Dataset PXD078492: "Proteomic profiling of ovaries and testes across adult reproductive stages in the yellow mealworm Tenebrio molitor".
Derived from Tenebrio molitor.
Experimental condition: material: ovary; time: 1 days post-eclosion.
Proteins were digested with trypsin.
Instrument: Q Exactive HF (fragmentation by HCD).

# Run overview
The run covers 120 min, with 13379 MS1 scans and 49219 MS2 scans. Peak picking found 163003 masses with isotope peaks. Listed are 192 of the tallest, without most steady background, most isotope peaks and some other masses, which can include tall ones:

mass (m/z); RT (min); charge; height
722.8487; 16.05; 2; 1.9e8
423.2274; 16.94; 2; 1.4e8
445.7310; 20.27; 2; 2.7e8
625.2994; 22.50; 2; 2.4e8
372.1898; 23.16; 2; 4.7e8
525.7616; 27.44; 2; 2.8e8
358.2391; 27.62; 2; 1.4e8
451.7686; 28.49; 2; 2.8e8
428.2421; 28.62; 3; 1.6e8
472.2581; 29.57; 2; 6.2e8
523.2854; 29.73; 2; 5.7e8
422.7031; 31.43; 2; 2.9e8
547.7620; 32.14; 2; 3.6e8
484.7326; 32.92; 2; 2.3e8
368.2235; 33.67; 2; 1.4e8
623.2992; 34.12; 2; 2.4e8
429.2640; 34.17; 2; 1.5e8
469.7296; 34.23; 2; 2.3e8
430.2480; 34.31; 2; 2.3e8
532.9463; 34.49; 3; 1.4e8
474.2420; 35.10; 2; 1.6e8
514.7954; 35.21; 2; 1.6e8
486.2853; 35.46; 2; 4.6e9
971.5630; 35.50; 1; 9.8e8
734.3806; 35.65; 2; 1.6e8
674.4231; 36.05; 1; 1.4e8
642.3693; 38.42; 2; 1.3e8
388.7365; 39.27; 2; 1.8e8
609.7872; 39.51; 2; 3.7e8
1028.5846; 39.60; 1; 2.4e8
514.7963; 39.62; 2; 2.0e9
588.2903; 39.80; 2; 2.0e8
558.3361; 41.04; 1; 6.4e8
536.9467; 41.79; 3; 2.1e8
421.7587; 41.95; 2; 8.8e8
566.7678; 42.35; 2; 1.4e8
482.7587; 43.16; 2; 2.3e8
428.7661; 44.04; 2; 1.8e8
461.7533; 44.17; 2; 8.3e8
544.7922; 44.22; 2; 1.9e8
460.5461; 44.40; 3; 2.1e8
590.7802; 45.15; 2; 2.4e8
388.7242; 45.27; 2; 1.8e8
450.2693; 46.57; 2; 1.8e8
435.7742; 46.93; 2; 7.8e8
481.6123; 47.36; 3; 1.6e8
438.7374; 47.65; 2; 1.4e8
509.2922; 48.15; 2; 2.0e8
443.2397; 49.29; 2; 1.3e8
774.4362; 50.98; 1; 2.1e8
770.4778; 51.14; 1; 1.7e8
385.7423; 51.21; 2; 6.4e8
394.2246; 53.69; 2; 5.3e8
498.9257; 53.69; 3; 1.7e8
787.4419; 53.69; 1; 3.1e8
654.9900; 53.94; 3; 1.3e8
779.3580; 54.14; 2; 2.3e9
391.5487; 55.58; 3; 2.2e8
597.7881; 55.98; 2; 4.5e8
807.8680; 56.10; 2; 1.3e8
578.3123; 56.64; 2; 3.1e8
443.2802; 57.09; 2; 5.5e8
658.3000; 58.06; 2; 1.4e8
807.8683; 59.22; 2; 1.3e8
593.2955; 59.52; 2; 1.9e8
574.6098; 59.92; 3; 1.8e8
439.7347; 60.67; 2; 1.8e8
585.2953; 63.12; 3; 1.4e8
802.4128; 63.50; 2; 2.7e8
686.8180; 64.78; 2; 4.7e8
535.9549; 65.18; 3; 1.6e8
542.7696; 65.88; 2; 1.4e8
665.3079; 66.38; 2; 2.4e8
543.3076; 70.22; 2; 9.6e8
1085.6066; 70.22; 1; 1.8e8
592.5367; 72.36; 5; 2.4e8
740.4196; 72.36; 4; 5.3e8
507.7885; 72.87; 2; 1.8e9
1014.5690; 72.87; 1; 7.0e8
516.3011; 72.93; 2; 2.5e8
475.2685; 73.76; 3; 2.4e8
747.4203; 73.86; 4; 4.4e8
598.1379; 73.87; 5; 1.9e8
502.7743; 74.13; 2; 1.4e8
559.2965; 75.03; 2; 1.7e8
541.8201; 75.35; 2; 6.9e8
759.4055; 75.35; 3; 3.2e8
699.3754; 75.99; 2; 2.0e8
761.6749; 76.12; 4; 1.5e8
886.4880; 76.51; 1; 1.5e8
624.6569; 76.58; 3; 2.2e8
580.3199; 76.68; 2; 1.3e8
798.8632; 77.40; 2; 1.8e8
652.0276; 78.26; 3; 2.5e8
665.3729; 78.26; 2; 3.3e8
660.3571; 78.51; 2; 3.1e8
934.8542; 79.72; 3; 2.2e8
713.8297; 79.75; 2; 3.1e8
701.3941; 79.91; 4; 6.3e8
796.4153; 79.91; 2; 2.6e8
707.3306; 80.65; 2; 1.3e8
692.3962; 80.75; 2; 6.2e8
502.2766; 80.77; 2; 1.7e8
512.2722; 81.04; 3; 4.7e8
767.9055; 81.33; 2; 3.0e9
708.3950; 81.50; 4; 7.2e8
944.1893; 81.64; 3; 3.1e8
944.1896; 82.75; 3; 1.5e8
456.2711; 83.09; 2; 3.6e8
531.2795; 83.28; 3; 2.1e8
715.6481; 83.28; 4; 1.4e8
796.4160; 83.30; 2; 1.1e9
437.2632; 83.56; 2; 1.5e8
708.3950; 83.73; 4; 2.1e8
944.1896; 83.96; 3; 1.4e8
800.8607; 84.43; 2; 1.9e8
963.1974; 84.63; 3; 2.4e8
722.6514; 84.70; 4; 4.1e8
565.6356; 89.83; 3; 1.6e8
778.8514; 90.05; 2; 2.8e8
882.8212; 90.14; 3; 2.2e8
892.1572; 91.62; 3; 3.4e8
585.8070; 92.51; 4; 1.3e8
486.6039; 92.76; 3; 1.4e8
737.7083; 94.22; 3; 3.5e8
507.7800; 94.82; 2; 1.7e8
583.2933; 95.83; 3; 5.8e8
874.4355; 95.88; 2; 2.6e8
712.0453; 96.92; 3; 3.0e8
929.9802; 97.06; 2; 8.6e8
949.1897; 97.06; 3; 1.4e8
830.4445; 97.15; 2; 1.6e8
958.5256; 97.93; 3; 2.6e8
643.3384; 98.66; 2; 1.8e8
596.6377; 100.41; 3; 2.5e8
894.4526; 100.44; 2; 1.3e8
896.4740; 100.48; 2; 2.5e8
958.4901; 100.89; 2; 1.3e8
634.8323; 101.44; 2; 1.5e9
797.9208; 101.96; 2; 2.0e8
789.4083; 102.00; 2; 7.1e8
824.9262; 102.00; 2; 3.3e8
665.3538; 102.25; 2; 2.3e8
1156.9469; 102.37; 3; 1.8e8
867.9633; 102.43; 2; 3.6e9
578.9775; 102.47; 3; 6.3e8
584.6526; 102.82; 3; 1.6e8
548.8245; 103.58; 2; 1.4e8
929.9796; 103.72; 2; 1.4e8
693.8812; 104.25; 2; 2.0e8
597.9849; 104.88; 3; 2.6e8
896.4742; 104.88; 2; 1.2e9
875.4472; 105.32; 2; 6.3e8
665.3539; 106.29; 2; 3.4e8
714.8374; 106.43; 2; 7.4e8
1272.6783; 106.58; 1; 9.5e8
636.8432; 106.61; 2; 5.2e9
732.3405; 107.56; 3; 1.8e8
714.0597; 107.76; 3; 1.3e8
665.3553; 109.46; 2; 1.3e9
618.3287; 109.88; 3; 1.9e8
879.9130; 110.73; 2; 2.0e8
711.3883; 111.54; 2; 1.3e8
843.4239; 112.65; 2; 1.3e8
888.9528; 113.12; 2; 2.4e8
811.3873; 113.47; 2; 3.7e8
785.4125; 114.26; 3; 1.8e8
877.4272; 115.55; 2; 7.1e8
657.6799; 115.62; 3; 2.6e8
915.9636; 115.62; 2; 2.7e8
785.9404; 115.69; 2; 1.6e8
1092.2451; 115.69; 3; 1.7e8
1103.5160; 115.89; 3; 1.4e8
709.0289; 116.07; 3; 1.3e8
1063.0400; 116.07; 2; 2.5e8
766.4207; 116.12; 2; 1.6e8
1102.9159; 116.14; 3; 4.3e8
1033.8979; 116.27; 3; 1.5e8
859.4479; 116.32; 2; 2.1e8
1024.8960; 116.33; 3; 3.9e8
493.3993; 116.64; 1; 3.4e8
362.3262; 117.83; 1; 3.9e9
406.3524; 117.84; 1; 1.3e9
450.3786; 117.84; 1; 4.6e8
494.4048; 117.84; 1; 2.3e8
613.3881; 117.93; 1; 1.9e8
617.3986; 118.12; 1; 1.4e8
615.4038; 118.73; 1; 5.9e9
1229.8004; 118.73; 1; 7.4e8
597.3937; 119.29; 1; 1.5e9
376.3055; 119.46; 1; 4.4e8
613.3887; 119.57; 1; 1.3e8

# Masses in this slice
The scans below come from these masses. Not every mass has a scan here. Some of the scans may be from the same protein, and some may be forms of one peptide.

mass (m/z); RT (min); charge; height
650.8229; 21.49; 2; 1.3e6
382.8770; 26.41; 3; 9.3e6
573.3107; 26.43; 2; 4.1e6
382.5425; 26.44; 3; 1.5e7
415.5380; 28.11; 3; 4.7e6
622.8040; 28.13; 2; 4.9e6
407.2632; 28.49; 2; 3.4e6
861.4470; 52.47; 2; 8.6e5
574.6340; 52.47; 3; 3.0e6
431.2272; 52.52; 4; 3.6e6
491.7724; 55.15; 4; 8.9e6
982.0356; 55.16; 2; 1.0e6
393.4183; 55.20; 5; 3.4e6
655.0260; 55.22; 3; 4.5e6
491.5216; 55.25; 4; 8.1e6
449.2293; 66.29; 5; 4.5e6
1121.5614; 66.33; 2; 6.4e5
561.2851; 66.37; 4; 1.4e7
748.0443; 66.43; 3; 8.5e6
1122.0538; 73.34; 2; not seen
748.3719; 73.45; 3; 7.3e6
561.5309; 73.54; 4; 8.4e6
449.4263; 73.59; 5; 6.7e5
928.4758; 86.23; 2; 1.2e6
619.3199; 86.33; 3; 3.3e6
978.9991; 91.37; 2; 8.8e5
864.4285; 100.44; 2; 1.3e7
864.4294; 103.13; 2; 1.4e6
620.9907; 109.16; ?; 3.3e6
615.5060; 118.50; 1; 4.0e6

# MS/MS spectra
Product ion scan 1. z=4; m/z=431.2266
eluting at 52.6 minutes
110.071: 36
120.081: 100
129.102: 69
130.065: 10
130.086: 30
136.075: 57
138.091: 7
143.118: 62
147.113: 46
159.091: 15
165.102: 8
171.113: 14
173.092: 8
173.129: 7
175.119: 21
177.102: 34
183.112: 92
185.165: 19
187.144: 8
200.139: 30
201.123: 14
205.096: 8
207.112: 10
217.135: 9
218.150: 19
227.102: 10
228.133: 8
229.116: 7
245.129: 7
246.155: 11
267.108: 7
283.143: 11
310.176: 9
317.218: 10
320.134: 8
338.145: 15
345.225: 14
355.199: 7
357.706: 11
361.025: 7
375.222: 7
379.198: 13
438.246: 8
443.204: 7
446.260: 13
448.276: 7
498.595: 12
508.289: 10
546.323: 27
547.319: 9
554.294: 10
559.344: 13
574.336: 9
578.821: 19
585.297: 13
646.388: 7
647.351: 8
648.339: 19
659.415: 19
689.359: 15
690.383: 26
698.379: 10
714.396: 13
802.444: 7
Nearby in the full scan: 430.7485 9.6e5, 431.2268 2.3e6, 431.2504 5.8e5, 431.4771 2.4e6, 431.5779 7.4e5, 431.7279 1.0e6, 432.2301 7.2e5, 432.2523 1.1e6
Match: EVAEHPEKIDAWVAK
Assignment confidence: very strong, 99%
Lower-ranked matches: none
From: Uncharacterized protein (GEV33_000299, A0A8J6HYD4)
Fragment ions: y1-H2O 129.10, y1 147.11, immonium H 110.07, y2-H2O 200.14, y1-NH3 130.09, y2 218.15, y10 2+ 578.82, y6 689.36, immonium W 159.09, int. AEH 338.15, a2 201.12, y13 3+ 498.60, y3 317.22, y5 574.34, y11 2+ 647.35, int. AEH-H2O 320.13, b2 229.12, y7 802.44, int. PEK 355.20

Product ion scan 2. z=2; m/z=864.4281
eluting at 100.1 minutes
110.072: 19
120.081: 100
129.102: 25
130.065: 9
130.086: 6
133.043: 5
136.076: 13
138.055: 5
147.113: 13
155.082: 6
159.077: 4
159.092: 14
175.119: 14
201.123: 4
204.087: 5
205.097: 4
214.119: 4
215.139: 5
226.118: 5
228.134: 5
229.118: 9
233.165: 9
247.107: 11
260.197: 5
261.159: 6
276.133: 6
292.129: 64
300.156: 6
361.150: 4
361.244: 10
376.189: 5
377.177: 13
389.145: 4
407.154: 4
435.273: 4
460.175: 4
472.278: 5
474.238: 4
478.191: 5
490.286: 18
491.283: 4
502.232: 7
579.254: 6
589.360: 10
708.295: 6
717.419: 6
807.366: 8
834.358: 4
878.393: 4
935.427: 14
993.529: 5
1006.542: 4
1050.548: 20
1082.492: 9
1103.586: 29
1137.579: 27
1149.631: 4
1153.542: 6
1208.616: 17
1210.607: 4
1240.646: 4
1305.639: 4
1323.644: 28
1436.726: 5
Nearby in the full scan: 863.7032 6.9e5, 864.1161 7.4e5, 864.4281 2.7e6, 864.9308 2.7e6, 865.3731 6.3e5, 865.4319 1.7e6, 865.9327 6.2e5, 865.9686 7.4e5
Match: SGFIDASGEFQVETIK
Assignment confidence: very strong, 99%
Lower-ranked matches: none
From: Uncharacterized protein (GEV33_000299, A0A8J6HYD4)
Fragment ions: immonium F 120.08, b3 292.13, y12 1323.64, y10 1137.58, y1-H2O 129.10, y9 1050.55, y4 490.29, y11 1208.62, y1 147.11, y3 361.24, y5 589.36, int. ID 229.12, int. FI-CO 233.17, b5-H2O 502.23, y1-NH3 130.09, y6 717.42, int. FQ 276.13, int. IDA 300.16, int. FI 261.16, int. FID 376.19, y2 260.20, y13 1436.73, y8 993.53, int. QV 228.13, y4-H2O 472.28, int. TI 215.14, y12-H2O 1305.64, int. AS 159.08, int. ID-CO 201.12, int. GF 205.10
Another precursor seems to contribute: EIRDQGSC[+57.0215]GSC[+57.0215]WAFGAVEAMSDR/3 at m/z 863.70, with y1 175.12, y3 377.18, y5 579.25, y6 708.30, y7 807.37, y9 935.43, y10 1082.49

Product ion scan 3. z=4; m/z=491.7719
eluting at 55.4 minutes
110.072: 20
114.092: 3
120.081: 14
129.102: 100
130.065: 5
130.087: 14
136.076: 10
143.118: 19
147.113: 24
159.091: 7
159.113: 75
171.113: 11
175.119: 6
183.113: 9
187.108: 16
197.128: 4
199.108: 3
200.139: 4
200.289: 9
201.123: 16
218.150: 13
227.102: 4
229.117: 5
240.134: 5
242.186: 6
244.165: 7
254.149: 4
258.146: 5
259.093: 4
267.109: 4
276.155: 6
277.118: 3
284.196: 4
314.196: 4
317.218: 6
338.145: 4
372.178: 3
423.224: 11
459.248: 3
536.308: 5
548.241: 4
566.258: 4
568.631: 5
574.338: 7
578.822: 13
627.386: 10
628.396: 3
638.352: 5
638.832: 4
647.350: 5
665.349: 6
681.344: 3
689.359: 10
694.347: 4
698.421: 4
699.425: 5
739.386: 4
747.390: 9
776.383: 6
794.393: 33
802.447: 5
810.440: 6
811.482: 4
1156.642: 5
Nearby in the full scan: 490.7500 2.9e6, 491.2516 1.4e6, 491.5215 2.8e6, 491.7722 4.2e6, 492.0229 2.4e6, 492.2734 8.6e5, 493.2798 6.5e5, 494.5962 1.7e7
Match: LKEVAEHPEKIDAWVAK with an M+1 precursor
Assignment confidence: very strong, 99%
Lower-ranked matches: none
From: Uncharacterized protein (GEV33_000299, A0A8J6HYD4)
Fragment ions: y1-H2O 129.10, y3 2+ 159.11, y1 147.11, immonium H 110.07, y2-NH3 201.12, y1-NH3 130.09, y2 218.15, y10 2+ 578.82, y6 689.36, y13 2+ 747.39, immonium W 159.09, y5 574.34, b2 242.19, y3 317.22, y10 1156.64, y11 2+ 647.35, y7 802.45, y11-H2O 2+ 638.35, int. AEH 338.15, y2-H2O 200.14, y11-NH3 2+ 638.83

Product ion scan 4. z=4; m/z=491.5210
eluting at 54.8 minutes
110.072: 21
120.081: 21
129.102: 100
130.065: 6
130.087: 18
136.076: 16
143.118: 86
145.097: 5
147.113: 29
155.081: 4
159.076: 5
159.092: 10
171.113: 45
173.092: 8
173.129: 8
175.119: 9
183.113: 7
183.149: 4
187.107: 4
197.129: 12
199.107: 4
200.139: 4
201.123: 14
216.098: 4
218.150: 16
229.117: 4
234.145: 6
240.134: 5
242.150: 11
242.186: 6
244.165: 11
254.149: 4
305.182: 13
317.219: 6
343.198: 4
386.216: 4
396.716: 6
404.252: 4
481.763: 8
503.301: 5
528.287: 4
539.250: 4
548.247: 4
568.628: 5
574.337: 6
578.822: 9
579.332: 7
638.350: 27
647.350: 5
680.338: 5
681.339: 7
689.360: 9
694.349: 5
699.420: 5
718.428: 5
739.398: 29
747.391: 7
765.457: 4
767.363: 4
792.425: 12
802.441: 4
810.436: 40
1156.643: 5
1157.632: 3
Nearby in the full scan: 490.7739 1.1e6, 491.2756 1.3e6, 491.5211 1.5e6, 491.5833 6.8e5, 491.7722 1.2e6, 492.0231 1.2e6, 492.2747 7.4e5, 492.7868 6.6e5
Relative to scan 1, this peptide measures about 241.18 Da heavier. Shared peaks include that scan's y1, y2, y3, y5, y6, y7, y10 2+ and y11 2+.
Match: LKEVAEHPEKIDAWVAK
Assignment confidence: very strong, 99%
Lower-ranked matches: none
From: Uncharacterized protein (GEV33_000299, A0A8J6HYD4)
Fragment ions: y1-H2O 129.10, y1 147.11, y11-H2O 2+ 638.35, immonium H 110.07, y1-NH3 130.09, y2 218.15, y2-NH3 201.12, immonium W 159.09, y6 689.36, y10 2+ 578.82, y13 2+ 747.39, b2 242.19, y3 317.22, y5 574.34, y10 1156.64, y11 2+ 647.35, y4 503.30, y7 802.44, y2-H2O 200.14, y10 3+ 386.22
Another precursor seems to contribute: GLATFSVSAK/2 at m/z 490.77, with b2 171.11, b3 242.15, y3 305.18, b4 343.20, y4 404.25, y7 739.40, y8 810.44

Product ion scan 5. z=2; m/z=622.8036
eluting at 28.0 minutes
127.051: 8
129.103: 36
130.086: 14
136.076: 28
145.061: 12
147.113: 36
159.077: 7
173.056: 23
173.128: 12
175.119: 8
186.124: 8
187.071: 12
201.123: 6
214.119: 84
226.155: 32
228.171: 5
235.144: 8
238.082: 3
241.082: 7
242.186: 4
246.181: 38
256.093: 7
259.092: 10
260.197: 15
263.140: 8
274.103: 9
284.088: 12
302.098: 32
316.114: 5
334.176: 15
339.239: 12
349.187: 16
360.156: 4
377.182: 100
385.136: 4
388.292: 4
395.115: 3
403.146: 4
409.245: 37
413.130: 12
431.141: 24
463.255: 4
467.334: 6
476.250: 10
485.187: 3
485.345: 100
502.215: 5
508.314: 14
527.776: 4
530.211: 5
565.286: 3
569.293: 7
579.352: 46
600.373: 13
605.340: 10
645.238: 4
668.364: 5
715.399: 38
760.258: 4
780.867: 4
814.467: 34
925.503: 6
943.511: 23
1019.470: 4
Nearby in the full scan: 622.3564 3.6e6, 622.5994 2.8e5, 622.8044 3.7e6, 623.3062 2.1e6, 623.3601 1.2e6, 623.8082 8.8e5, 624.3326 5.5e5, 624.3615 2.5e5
Match: N[+0.9840]GEEVDDPKLK
Assignment confidence: very strong, 99%
Lower-ranked matches: none
From: Uncharacterized protein (GEV33_000299, A0A8J6HYD4)
Fragment ions: y4 485.35, y6 715.40, y1-H2O 129.10, y1 147.11, y7 814.47, int. PK 226.16, b3 302.10, b4 431.14, y8 943.51, b2 173.06, y2 260.20, y1-NH3 130.09, y5 600.37, int. GE 187.07, int. PKL 339.24, b4-H2O 413.13, a2 145.06, b3-H2O 284.09, int. EE 259.09, a3 274.10, int. EE-H2O 241.08, int. GE-CO 159.08, y8-H2O 925.50, y4-H2O 467.33, a5 502.22, b5 530.21, int. GEE 316.11, y9-H2O 2+ 527.78, b7 760.26, y3 388.29, a4 403.15, y2-H2O 242.19, b6 645.24, y8-H2O 2+ 463.26, y10 2+ 565.29

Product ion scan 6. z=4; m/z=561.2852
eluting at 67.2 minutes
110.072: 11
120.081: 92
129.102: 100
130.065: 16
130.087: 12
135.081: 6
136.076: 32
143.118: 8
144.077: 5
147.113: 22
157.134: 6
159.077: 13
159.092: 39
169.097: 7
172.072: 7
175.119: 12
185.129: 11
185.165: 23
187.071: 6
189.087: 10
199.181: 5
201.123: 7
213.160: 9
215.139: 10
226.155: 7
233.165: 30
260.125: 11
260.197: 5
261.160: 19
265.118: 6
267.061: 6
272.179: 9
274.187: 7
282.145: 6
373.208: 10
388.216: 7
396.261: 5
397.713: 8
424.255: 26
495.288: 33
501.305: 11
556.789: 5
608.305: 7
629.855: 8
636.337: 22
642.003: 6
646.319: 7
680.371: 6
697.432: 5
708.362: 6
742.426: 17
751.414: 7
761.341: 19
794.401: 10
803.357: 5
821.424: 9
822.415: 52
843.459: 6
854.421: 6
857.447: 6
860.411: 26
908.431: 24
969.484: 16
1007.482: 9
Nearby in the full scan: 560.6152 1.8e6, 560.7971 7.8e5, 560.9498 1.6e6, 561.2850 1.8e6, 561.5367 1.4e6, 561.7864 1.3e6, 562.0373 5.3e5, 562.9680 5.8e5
Match: NGEEVDDPKLKEHAFC[+57.0215]ILK
Assignment confidence: strong, 90%
Lower-ranked matches: none
From: Uncharacterized protein (GEV33_000299, A0A8J6HYD4)
Fragment ions: y1-H2O 129.10, immonium F 120.08, y12 3+ 495.29, y1 147.11, y12 2+ 742.43, y1-NH3 130.09, immonium H 110.07, y10 2+ 629.86, b2 172.07, y6 751.41, y5 680.37, y14 2+ 857.45, y2 260.20, precursor-H2O 4+ 556.79, a2 144.08

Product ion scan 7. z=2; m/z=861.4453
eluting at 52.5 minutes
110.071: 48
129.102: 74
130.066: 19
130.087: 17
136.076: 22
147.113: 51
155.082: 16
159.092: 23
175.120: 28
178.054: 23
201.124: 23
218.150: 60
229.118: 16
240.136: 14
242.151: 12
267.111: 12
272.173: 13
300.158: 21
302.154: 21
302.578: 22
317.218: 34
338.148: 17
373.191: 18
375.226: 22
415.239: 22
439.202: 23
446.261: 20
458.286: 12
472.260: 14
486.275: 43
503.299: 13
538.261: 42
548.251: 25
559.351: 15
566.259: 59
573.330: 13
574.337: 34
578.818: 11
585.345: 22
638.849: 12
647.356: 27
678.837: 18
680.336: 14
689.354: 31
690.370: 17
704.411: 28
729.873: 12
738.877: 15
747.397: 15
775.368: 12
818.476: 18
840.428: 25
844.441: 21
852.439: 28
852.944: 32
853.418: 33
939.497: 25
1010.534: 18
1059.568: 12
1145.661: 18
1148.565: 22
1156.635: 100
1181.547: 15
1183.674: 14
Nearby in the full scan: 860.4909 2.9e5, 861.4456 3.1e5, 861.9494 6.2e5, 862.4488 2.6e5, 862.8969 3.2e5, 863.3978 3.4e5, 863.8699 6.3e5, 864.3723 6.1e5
The same neutral mass as scan 1, at another charge and at about the same time. The peaks in common include scan 1's b2, y1, y2, y3, y5, y6, y10 2+ and y11 2+.
Match: EVAEHPEKIDAWVAK
Assignment confidence: very strong, 99%
Lower-ranked matches: none
From: Uncharacterized protein (GEV33_000299, A0A8J6HYD4)
Fragment ions: y10 1156.64, y1-H2O 129.10, y2 218.15, b5 566.26, y1 147.11, immonium H 110.07, y4-NH3 486.28, a5 538.26, y5 574.34, y3 317.22, precursor-NH3 2+ 852.94, y6 689.35, precursor-H2O 2+ 852.44, y11 2+ 647.36, b5-H2O 548.25, a2 201.12, immonium W 159.09, b10 1148.57, b3 300.16, y1-NH3 130.09, int. AEH 338.15, b2 229.12, y13-NH3 2+ 738.88, y13 2+ 747.40, y4 503.30, int. EH 267.11, y9 1059.57, y11-NH3 2+ 638.85, y10 2+ 578.82

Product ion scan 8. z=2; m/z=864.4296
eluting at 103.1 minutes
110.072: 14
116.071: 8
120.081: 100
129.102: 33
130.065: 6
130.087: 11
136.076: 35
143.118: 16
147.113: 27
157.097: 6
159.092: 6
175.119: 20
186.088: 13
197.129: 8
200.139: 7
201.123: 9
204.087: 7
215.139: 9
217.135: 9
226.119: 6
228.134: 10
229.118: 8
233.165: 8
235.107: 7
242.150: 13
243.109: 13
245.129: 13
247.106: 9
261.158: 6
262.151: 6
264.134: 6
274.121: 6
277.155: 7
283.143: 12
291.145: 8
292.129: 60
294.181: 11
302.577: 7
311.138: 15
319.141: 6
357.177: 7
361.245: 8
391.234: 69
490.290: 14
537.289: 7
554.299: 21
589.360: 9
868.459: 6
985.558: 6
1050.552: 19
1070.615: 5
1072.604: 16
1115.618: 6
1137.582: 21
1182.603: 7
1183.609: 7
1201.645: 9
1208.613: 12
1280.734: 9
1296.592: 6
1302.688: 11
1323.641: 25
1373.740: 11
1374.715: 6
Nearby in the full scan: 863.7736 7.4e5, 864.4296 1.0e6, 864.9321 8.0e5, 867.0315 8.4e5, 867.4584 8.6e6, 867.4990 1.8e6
The same precursor as scan 2, but 3 min later. Recurring here: scan 2's y1, y3, y4, y5, y9, y10, y11 and y12.
Match: SGFIDASGEFQVETIK
Assignment confidence: very strong, 99%
Lower-ranked matches: none
From: Uncharacterized protein (GEV33_000299, A0A8J6HYD4)
Fragment ions: immonium F 120.08, b3 292.13, y1-H2O 129.10, y1 147.11, y12 1323.64, y10 1137.58, y9 1050.55, y4 490.29, y11 1208.61, y1-NH3 130.09, y5 589.36, y3 361.25, int. QVE 357.18, a3 264.13, b3-H2O 274.12

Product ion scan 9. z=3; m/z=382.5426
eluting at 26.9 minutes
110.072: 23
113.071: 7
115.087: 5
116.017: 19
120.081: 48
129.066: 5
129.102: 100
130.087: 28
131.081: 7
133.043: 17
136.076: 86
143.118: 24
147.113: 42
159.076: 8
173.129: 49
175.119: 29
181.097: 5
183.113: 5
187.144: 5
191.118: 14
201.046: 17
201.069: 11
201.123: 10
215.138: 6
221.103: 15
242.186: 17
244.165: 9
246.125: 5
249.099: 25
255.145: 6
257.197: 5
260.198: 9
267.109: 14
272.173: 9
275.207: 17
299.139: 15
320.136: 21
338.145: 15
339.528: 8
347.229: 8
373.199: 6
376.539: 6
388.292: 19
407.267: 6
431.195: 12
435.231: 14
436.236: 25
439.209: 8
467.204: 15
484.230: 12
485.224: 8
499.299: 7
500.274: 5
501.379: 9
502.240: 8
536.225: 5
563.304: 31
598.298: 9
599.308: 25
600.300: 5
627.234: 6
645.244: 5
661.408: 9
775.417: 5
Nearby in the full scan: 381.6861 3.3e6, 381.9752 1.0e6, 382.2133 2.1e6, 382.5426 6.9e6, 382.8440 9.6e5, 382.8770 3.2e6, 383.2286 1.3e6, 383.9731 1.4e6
Match: EHAFC[+57.0215]ILKK
Assignment confidence: very strong, 99%
Lower-ranked matches: none
From: Uncharacterized protein (GEV33_000299, A0A8J6HYD4)
Fragment ions: y1-H2O 129.10, immonium F 120.08, y1 147.11, y1-NH3 130.09, b2-H2O 249.10, immonium H 110.07, b3-H2O 320.14, y3 388.29, immonium C(cam) 133.04, y2 275.21, b3 338.15, b4-H2O 467.20, b2 267.11, y5 661.41, y4 501.38, y8 3+ 339.53, b5-H2O 627.23, precursor-H2O 3+ 376.54, y8-NH3 2+ 500.27, b5 645.24, y2-H2O 257.20

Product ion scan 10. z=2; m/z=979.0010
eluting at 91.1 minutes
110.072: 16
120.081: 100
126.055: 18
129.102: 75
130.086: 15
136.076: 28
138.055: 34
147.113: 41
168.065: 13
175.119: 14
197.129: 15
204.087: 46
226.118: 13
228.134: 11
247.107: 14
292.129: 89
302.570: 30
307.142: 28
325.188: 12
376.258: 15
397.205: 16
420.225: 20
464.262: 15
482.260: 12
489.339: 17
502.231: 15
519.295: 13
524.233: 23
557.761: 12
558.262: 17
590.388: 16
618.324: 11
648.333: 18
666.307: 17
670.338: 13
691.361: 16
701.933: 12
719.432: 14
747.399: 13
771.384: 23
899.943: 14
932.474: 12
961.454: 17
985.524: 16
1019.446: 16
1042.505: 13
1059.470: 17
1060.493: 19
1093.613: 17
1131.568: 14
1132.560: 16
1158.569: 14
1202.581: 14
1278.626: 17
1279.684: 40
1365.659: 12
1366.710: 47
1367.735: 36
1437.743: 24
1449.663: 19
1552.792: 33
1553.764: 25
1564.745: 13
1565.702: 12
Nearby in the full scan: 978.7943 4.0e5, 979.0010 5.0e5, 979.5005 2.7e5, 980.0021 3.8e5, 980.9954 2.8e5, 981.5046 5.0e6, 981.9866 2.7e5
Relative to scan 8, this peptide measures about 229.14 Da heavier. Recurring here: that scan's b3 and y1. Moved by the same mass: scan 8's y3 to 590.39 (y5 here), y4 to 719.43 (y6 here), y9 to 1279.68 (y11 here), y10 to 1366.71 (y12 here), y11 to 1437.74 (y13 here).
Match: SGFIDASGEFQVETIKTK
Assignment confidence: very strong, 99%
Lower-ranked matches: none
From: Uncharacterized protein (GEV33_000299, A0A8J6HYD4)
Fragment ions: immonium F 120.08, b3 292.13, y1-H2O 129.10, y12 1366.71, y1 147.11, y11 1279.68, y14 1552.79, y13 1437.74, y4 489.34, y9 1093.61, y5 590.39, b5-H2O 502.23, y3 376.26, y1-NH3 130.09, y6 719.43, b15-NH3 1564.75

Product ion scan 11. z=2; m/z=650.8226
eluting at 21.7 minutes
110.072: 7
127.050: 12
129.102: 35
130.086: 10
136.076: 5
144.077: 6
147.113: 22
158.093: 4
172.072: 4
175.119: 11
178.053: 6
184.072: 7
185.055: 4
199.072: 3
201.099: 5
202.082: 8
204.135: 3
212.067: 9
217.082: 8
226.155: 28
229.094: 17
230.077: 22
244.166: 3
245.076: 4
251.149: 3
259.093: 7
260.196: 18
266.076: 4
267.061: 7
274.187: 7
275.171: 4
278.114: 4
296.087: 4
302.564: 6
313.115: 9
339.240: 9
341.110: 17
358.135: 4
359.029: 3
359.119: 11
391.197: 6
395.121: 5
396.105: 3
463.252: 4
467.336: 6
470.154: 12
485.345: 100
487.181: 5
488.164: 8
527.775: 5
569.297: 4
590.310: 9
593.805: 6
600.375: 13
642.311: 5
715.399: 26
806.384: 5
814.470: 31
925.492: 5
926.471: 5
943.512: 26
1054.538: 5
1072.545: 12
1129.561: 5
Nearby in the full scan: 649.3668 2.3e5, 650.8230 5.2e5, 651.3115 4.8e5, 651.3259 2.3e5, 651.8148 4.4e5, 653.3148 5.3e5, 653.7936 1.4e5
Against scan 5, this peptide measures about 56.04 Da heavier. Shared peaks include that scan's y1, y2, y4, y5, y6, y7 and y8. Moved by the same mass: scan 5's b2 to 229.09, b3 to 358.14, b4 to 487.18.
Match: [+57.0215]-NGEEVDDPKLK
Assignment confidence: moderate, 80%
Lower-ranked matches: none
From: Uncharacterized protein (GEV33_000299, A0A8J6HYD4), if the peptide is right
Fragment ions: y4 485.35, y1-H2O 129.10, y7 814.47, int. PK 226.16, y6 715.40, y8 943.51, y1 147.11, y2 260.20, b2 229.09, b3-NH3 341.11, y5 600.38, b4-NH3 470.15, y9 1072.55, y1-NH3 130.09, int. PKL 339.24, b2-NH3 212.07, int. EE 259.09, y4-H2O 467.34, a1 144.08, precursor-NH3 2+ 642.31, y10 1129.56, y9-H2O 1054.54, b4 487.18, y8-H2O 925.49, y9-H2O 2+ 527.78, a2 201.10, y8-NH3 926.47, y8-H2O 2+ 463.25, b1 172.07, b3 358.14

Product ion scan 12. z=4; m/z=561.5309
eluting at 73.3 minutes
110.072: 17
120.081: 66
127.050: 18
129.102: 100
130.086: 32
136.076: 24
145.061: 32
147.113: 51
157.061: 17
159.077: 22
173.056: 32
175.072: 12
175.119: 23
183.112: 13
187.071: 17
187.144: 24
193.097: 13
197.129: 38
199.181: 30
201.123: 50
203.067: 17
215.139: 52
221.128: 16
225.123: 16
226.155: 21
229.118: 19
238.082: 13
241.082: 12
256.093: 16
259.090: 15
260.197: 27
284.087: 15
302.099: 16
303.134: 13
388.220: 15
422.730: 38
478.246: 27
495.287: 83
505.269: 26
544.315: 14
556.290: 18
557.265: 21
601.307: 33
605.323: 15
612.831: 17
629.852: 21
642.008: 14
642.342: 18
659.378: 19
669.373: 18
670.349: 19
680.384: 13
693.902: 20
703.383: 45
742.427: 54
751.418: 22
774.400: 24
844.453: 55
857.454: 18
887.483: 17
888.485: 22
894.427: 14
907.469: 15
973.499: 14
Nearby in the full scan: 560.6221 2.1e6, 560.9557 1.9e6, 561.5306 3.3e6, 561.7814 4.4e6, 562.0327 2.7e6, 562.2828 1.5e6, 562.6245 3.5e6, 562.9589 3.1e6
Against scan 6, the neutral mass is about 0.98 Da heavier. Shared peaks include that scan's y1, y2, y5, y6, y10 2+, y12 2+, y12 3+ and y14 2+. Moved by the same mass: that scan's b2 to 173.06.
Match: N[+0.9840]GEEVDDPKLKEHAFC[+57.0215]ILK
Assignment confidence: very strong, 98%
Lower-ranked matches: none
From: Uncharacterized protein (GEV33_000299, A0A8J6HYD4)
Fragment ions: y1-H2O 129.10, y12 3+ 495.29, immonium F 120.08, y12 2+ 742.43, y1 147.11, a2 145.06, y1-NH3 130.09, b2 173.06, y2 260.20, y3 2+ 187.14, y6 751.42, y7 888.49, y10 2+ 629.85, y11 2+ 693.90, y14 2+ 857.45, immonium H 110.07, b3 302.10, b3-H2O 284.09, y5 680.38

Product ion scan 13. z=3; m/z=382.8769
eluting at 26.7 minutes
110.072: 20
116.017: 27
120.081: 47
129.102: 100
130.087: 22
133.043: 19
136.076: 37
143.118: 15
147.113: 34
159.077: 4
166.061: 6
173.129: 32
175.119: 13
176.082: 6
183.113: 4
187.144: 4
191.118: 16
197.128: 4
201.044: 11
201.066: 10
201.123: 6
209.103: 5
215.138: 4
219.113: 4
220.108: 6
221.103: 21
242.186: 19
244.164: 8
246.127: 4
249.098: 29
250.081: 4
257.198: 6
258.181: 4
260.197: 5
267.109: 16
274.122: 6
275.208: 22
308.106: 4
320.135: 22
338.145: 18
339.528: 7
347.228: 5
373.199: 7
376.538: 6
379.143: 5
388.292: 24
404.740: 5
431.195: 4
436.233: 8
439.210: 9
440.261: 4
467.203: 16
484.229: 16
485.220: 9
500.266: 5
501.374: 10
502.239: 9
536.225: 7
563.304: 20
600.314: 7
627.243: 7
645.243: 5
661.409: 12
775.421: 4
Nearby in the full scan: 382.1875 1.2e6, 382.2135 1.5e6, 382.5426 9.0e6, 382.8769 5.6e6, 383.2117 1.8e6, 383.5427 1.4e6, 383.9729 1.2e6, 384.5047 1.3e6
Match: EHAFC[+57.0215]ILKK with an M+1 precursor
Assignment confidence: very strong, 99%
Lower-ranked matches: none
From: Uncharacterized protein (GEV33_000299, A0A8J6HYD4)
Fragment ions: y1-H2O 129.10, immonium F 120.08, y1 147.11, b2-H2O 249.10, y3 388.29, y1-NH3 130.09, b3-H2O 320.14, y2 275.21, immonium H 110.07, immonium C(cam) 133.04, b3 338.15, b2 267.11, b4-H2O 467.20, y5 661.41, y4 501.37, b4 485.22, b5-H2O 627.24, y8 3+ 339.53, y2-H2O 257.20, precursor-H2O 3+ 376.54, int. AFC[+57.0215] 379.14, b8 2+ 500.27, y6 2+ 404.74, b5 645.24, y7 2+ 440.26, y2-NH3 258.18

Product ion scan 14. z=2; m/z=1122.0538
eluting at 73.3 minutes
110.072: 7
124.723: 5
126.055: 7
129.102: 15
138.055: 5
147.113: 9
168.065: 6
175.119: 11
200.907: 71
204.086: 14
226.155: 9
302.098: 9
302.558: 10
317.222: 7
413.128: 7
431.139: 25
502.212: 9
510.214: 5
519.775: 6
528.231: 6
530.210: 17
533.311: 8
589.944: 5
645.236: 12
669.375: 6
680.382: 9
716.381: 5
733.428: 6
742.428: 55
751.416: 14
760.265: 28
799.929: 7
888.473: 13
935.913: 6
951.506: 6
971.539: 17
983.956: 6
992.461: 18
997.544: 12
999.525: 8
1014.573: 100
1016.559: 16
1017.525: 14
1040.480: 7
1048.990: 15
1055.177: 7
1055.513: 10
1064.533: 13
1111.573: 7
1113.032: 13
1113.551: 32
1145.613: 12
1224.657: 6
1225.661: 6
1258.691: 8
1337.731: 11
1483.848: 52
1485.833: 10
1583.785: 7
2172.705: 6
The same neutral mass as scan 12, in a different charge state and at about the same time. Shared peaks include scan 12's b3, y1, y5, y6, y7 and y12 2+.
Match: N[+0.9840]GEEVDDPKLKEHAFC[+57.0215]ILK
Assignment confidence: very strong, 99%
Lower-ranked matches: none
From: Uncharacterized protein (GEV33_000299, A0A8J6HYD4)
Fragment ions: y12 2+ 742.43, y12 1483.85, precursor-NH3 2+ 1113.55, b7 760.27, b4 431.14, b17 2+ 992.46, b5 530.21, y1-H2O 129.10, b18 2+ 1048.99, y6 751.42, y8 1017.53, y7 888.47, y18 2+ 1064.53, precursor-H2O 2+ 1113.03, y9 1145.61, b6 645.24, y1 147.11, b3 302.10, a5 502.21, int. PK 226.16, y5 680.38, y4 533.31, y10 1258.69, b4-H2O 413.13, b18-NH3 2+ 1040.48, y13 2+ 799.93, immonium H 110.07, b16 2+ 935.91, b17-NH3 2+ 983.96, y12-H2O 2+ 733.43

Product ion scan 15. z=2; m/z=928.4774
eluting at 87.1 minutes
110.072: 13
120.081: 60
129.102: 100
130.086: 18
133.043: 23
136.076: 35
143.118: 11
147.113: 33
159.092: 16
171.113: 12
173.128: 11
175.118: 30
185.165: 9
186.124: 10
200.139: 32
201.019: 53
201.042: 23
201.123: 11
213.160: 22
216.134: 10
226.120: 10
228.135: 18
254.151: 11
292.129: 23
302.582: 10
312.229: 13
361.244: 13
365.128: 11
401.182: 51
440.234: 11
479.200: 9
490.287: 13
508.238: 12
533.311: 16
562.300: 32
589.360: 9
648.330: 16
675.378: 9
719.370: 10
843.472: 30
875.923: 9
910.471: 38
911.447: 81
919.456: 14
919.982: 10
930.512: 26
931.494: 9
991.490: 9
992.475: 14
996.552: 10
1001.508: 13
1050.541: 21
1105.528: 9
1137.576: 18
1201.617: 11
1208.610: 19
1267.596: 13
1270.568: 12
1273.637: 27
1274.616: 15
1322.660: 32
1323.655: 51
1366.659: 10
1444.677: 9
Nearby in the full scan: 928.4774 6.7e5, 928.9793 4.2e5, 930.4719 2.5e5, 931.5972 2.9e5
Relative to scan 8, this peptide measures about 128.10 Da heavier. Shared peaks include scan 8's y1, y3, y4, y5, y9, y10, y11 and y12.
Match: KSGFIDASGEFQVETIK
Assignment confidence: very strong, 99%
Lower-ranked matches: none
From: Uncharacterized protein (GEV33_000299, A0A8J6HYD4)
Fragment ions: y1-H2O 129.10, immonium F 120.08, y12 1323.66, y1 147.11, int. SGF 292.13, y9 1050.54, y11 1208.61, y10 1137.58, y1-NH3 130.09, b5 533.31, b6 648.33, precursor-H2O 2+ 919.46, b10 992.48, y4 490.29, b12 1267.60, y3 361.24, b13 1366.66, b2 216.13, b7 719.37, y5 589.36

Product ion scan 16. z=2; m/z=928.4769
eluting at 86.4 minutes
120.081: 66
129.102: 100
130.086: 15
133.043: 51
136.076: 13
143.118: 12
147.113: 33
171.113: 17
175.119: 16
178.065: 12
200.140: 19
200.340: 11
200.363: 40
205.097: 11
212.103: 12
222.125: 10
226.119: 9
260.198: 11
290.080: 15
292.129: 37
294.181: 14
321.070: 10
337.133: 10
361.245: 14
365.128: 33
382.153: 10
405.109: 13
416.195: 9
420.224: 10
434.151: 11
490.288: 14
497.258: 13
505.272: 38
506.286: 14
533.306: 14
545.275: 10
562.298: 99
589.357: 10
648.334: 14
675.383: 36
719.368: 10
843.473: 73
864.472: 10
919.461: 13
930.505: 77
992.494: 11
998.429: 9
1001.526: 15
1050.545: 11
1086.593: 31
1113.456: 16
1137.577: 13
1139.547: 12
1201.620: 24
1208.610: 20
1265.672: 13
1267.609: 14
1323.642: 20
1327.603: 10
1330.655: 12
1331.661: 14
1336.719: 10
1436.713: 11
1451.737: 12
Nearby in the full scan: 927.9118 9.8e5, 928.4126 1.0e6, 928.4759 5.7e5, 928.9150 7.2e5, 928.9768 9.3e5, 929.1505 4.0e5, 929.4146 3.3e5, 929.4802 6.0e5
Same precursor as scan 15. Shared peaks include that scan's y1, y3, y4, y5, y9, y10, y11 and y12.
Match: KSGFIDASGEFQVETIK
Assignment confidence: very strong, 99%
Lower-ranked matches: none
From: Uncharacterized protein (GEV33_000299, A0A8J6HYD4)
Fragment ions: y1-H2O 129.10, immonium F 120.08, int. SGF 292.13, y1 147.11, y12 1323.64, y11 1208.61, y1-NH3 130.09, y4 490.29, b5 533.31, b6 648.33, b12 1267.61, y3 361.25, y10 1137.58, y8 2+ 497.26, precursor-H2O 2+ 919.46, b11 1139.55, y9 1050.55, y13 1436.71, y2 260.20, b4 420.22, y5 589.36, b7 719.37, y7 864.47
Another precursor seems to contribute: FGC[+57.0215]C[+57.0215]EDGVSPALGPNFK/2 at m/z 927.91, with b2 205.10, y2 294.18, b3 365.13, y5 562.30, y6 675.38, y8 843.47, y9 930.51, y11 1086.59, y12 1201.62, y13 1330.66

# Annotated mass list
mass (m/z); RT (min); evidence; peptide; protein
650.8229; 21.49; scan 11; [+57.0215]-NGEEVDDPKLK (uncertain); Uncharacterized protein (A0A8J6HYD4), if the peptide is right
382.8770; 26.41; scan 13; EHAFC[+57.0215]ILKK with an M+1 precursor; Uncharacterized protein (A0A8J6HYD4)
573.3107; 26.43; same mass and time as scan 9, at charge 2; EHAFC[+57.0215]ILKK; Uncharacterized protein (A0A8J6HYD4)
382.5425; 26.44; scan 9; EHAFC[+57.0215]ILKK; Uncharacterized protein (A0A8J6HYD4)
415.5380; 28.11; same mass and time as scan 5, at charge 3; N[+0.9840]GEEVDDPKLK; Uncharacterized protein (A0A8J6HYD4)
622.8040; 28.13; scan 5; N[+0.9840]GEEVDDPKLK; Uncharacterized protein (A0A8J6HYD4)
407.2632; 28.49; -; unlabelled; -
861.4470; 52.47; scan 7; EVAEHPEKIDAWVAK; Uncharacterized protein (A0A8J6HYD4)
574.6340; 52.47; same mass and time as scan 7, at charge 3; EVAEHPEKIDAWVAK; Uncharacterized protein (A0A8J6HYD4)
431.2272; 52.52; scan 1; EVAEHPEKIDAWVAK; Uncharacterized protein (A0A8J6HYD4)
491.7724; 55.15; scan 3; LKEVAEHPEKIDAWVAK with an M+1 precursor; Uncharacterized protein (A0A8J6HYD4)
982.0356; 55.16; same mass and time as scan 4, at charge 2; LKEVAEHPEKIDAWVAK; Uncharacterized protein (A0A8J6HYD4)
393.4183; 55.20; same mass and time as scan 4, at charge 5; LKEVAEHPEKIDAWVAK; Uncharacterized protein (A0A8J6HYD4)
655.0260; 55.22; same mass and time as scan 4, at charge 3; LKEVAEHPEKIDAWVAK; Uncharacterized protein (A0A8J6HYD4)
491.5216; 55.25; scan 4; LKEVAEHPEKIDAWVAK; Uncharacterized protein (A0A8J6HYD4)
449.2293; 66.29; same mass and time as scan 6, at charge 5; NGEEVDDPKLKEHAFC[+57.0215]ILK; Uncharacterized protein (A0A8J6HYD4)
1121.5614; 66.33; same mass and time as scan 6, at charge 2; NGEEVDDPKLKEHAFC[+57.0215]ILK; Uncharacterized protein (A0A8J6HYD4)
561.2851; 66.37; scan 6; NGEEVDDPKLKEHAFC[+57.0215]ILK; Uncharacterized protein (A0A8J6HYD4)
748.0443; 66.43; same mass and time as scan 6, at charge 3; NGEEVDDPKLKEHAFC[+57.0215]ILK; Uncharacterized protein (A0A8J6HYD4)
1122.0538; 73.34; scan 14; N[+0.9840]GEEVDDPKLKEHAFC[+57.0215]ILK; Uncharacterized protein (A0A8J6HYD4)
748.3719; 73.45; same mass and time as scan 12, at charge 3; N[+0.9840]GEEVDDPKLKEHAFC[+57.0215]ILK; Uncharacterized protein (A0A8J6HYD4)
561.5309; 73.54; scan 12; N[+0.9840]GEEVDDPKLKEHAFC[+57.0215]ILK; Uncharacterized protein (A0A8J6HYD4)
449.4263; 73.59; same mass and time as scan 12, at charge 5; N[+0.9840]GEEVDDPKLKEHAFC[+57.0215]ILK; Uncharacterized protein (A0A8J6HYD4)
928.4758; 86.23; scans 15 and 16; KSGFIDASGEFQVETIK; Uncharacterized protein (A0A8J6HYD4)
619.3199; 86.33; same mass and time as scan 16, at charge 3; KSGFIDASGEFQVETIK; Uncharacterized protein (A0A8J6HYD4)
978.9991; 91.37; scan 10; SGFIDASGEFQVETIKTK; Uncharacterized protein (A0A8J6HYD4)
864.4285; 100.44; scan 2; SGFIDASGEFQVETIK; Uncharacterized protein (A0A8J6HYD4)
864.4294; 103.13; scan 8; SGFIDASGEFQVETIK; Uncharacterized protein (A0A8J6HYD4)
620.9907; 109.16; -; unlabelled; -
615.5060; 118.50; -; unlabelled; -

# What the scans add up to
- Scans 1, 2, 3, 4, 5, 6, 7, 8, 9, 10, 12, 13, 14, 15 and 16: 8 peptides of Uncharacterized protein (GEV33_000299, A0A8J6HYD4). These scans cover residues 48-102 of its 126 residues. Scan 11 may belong here too.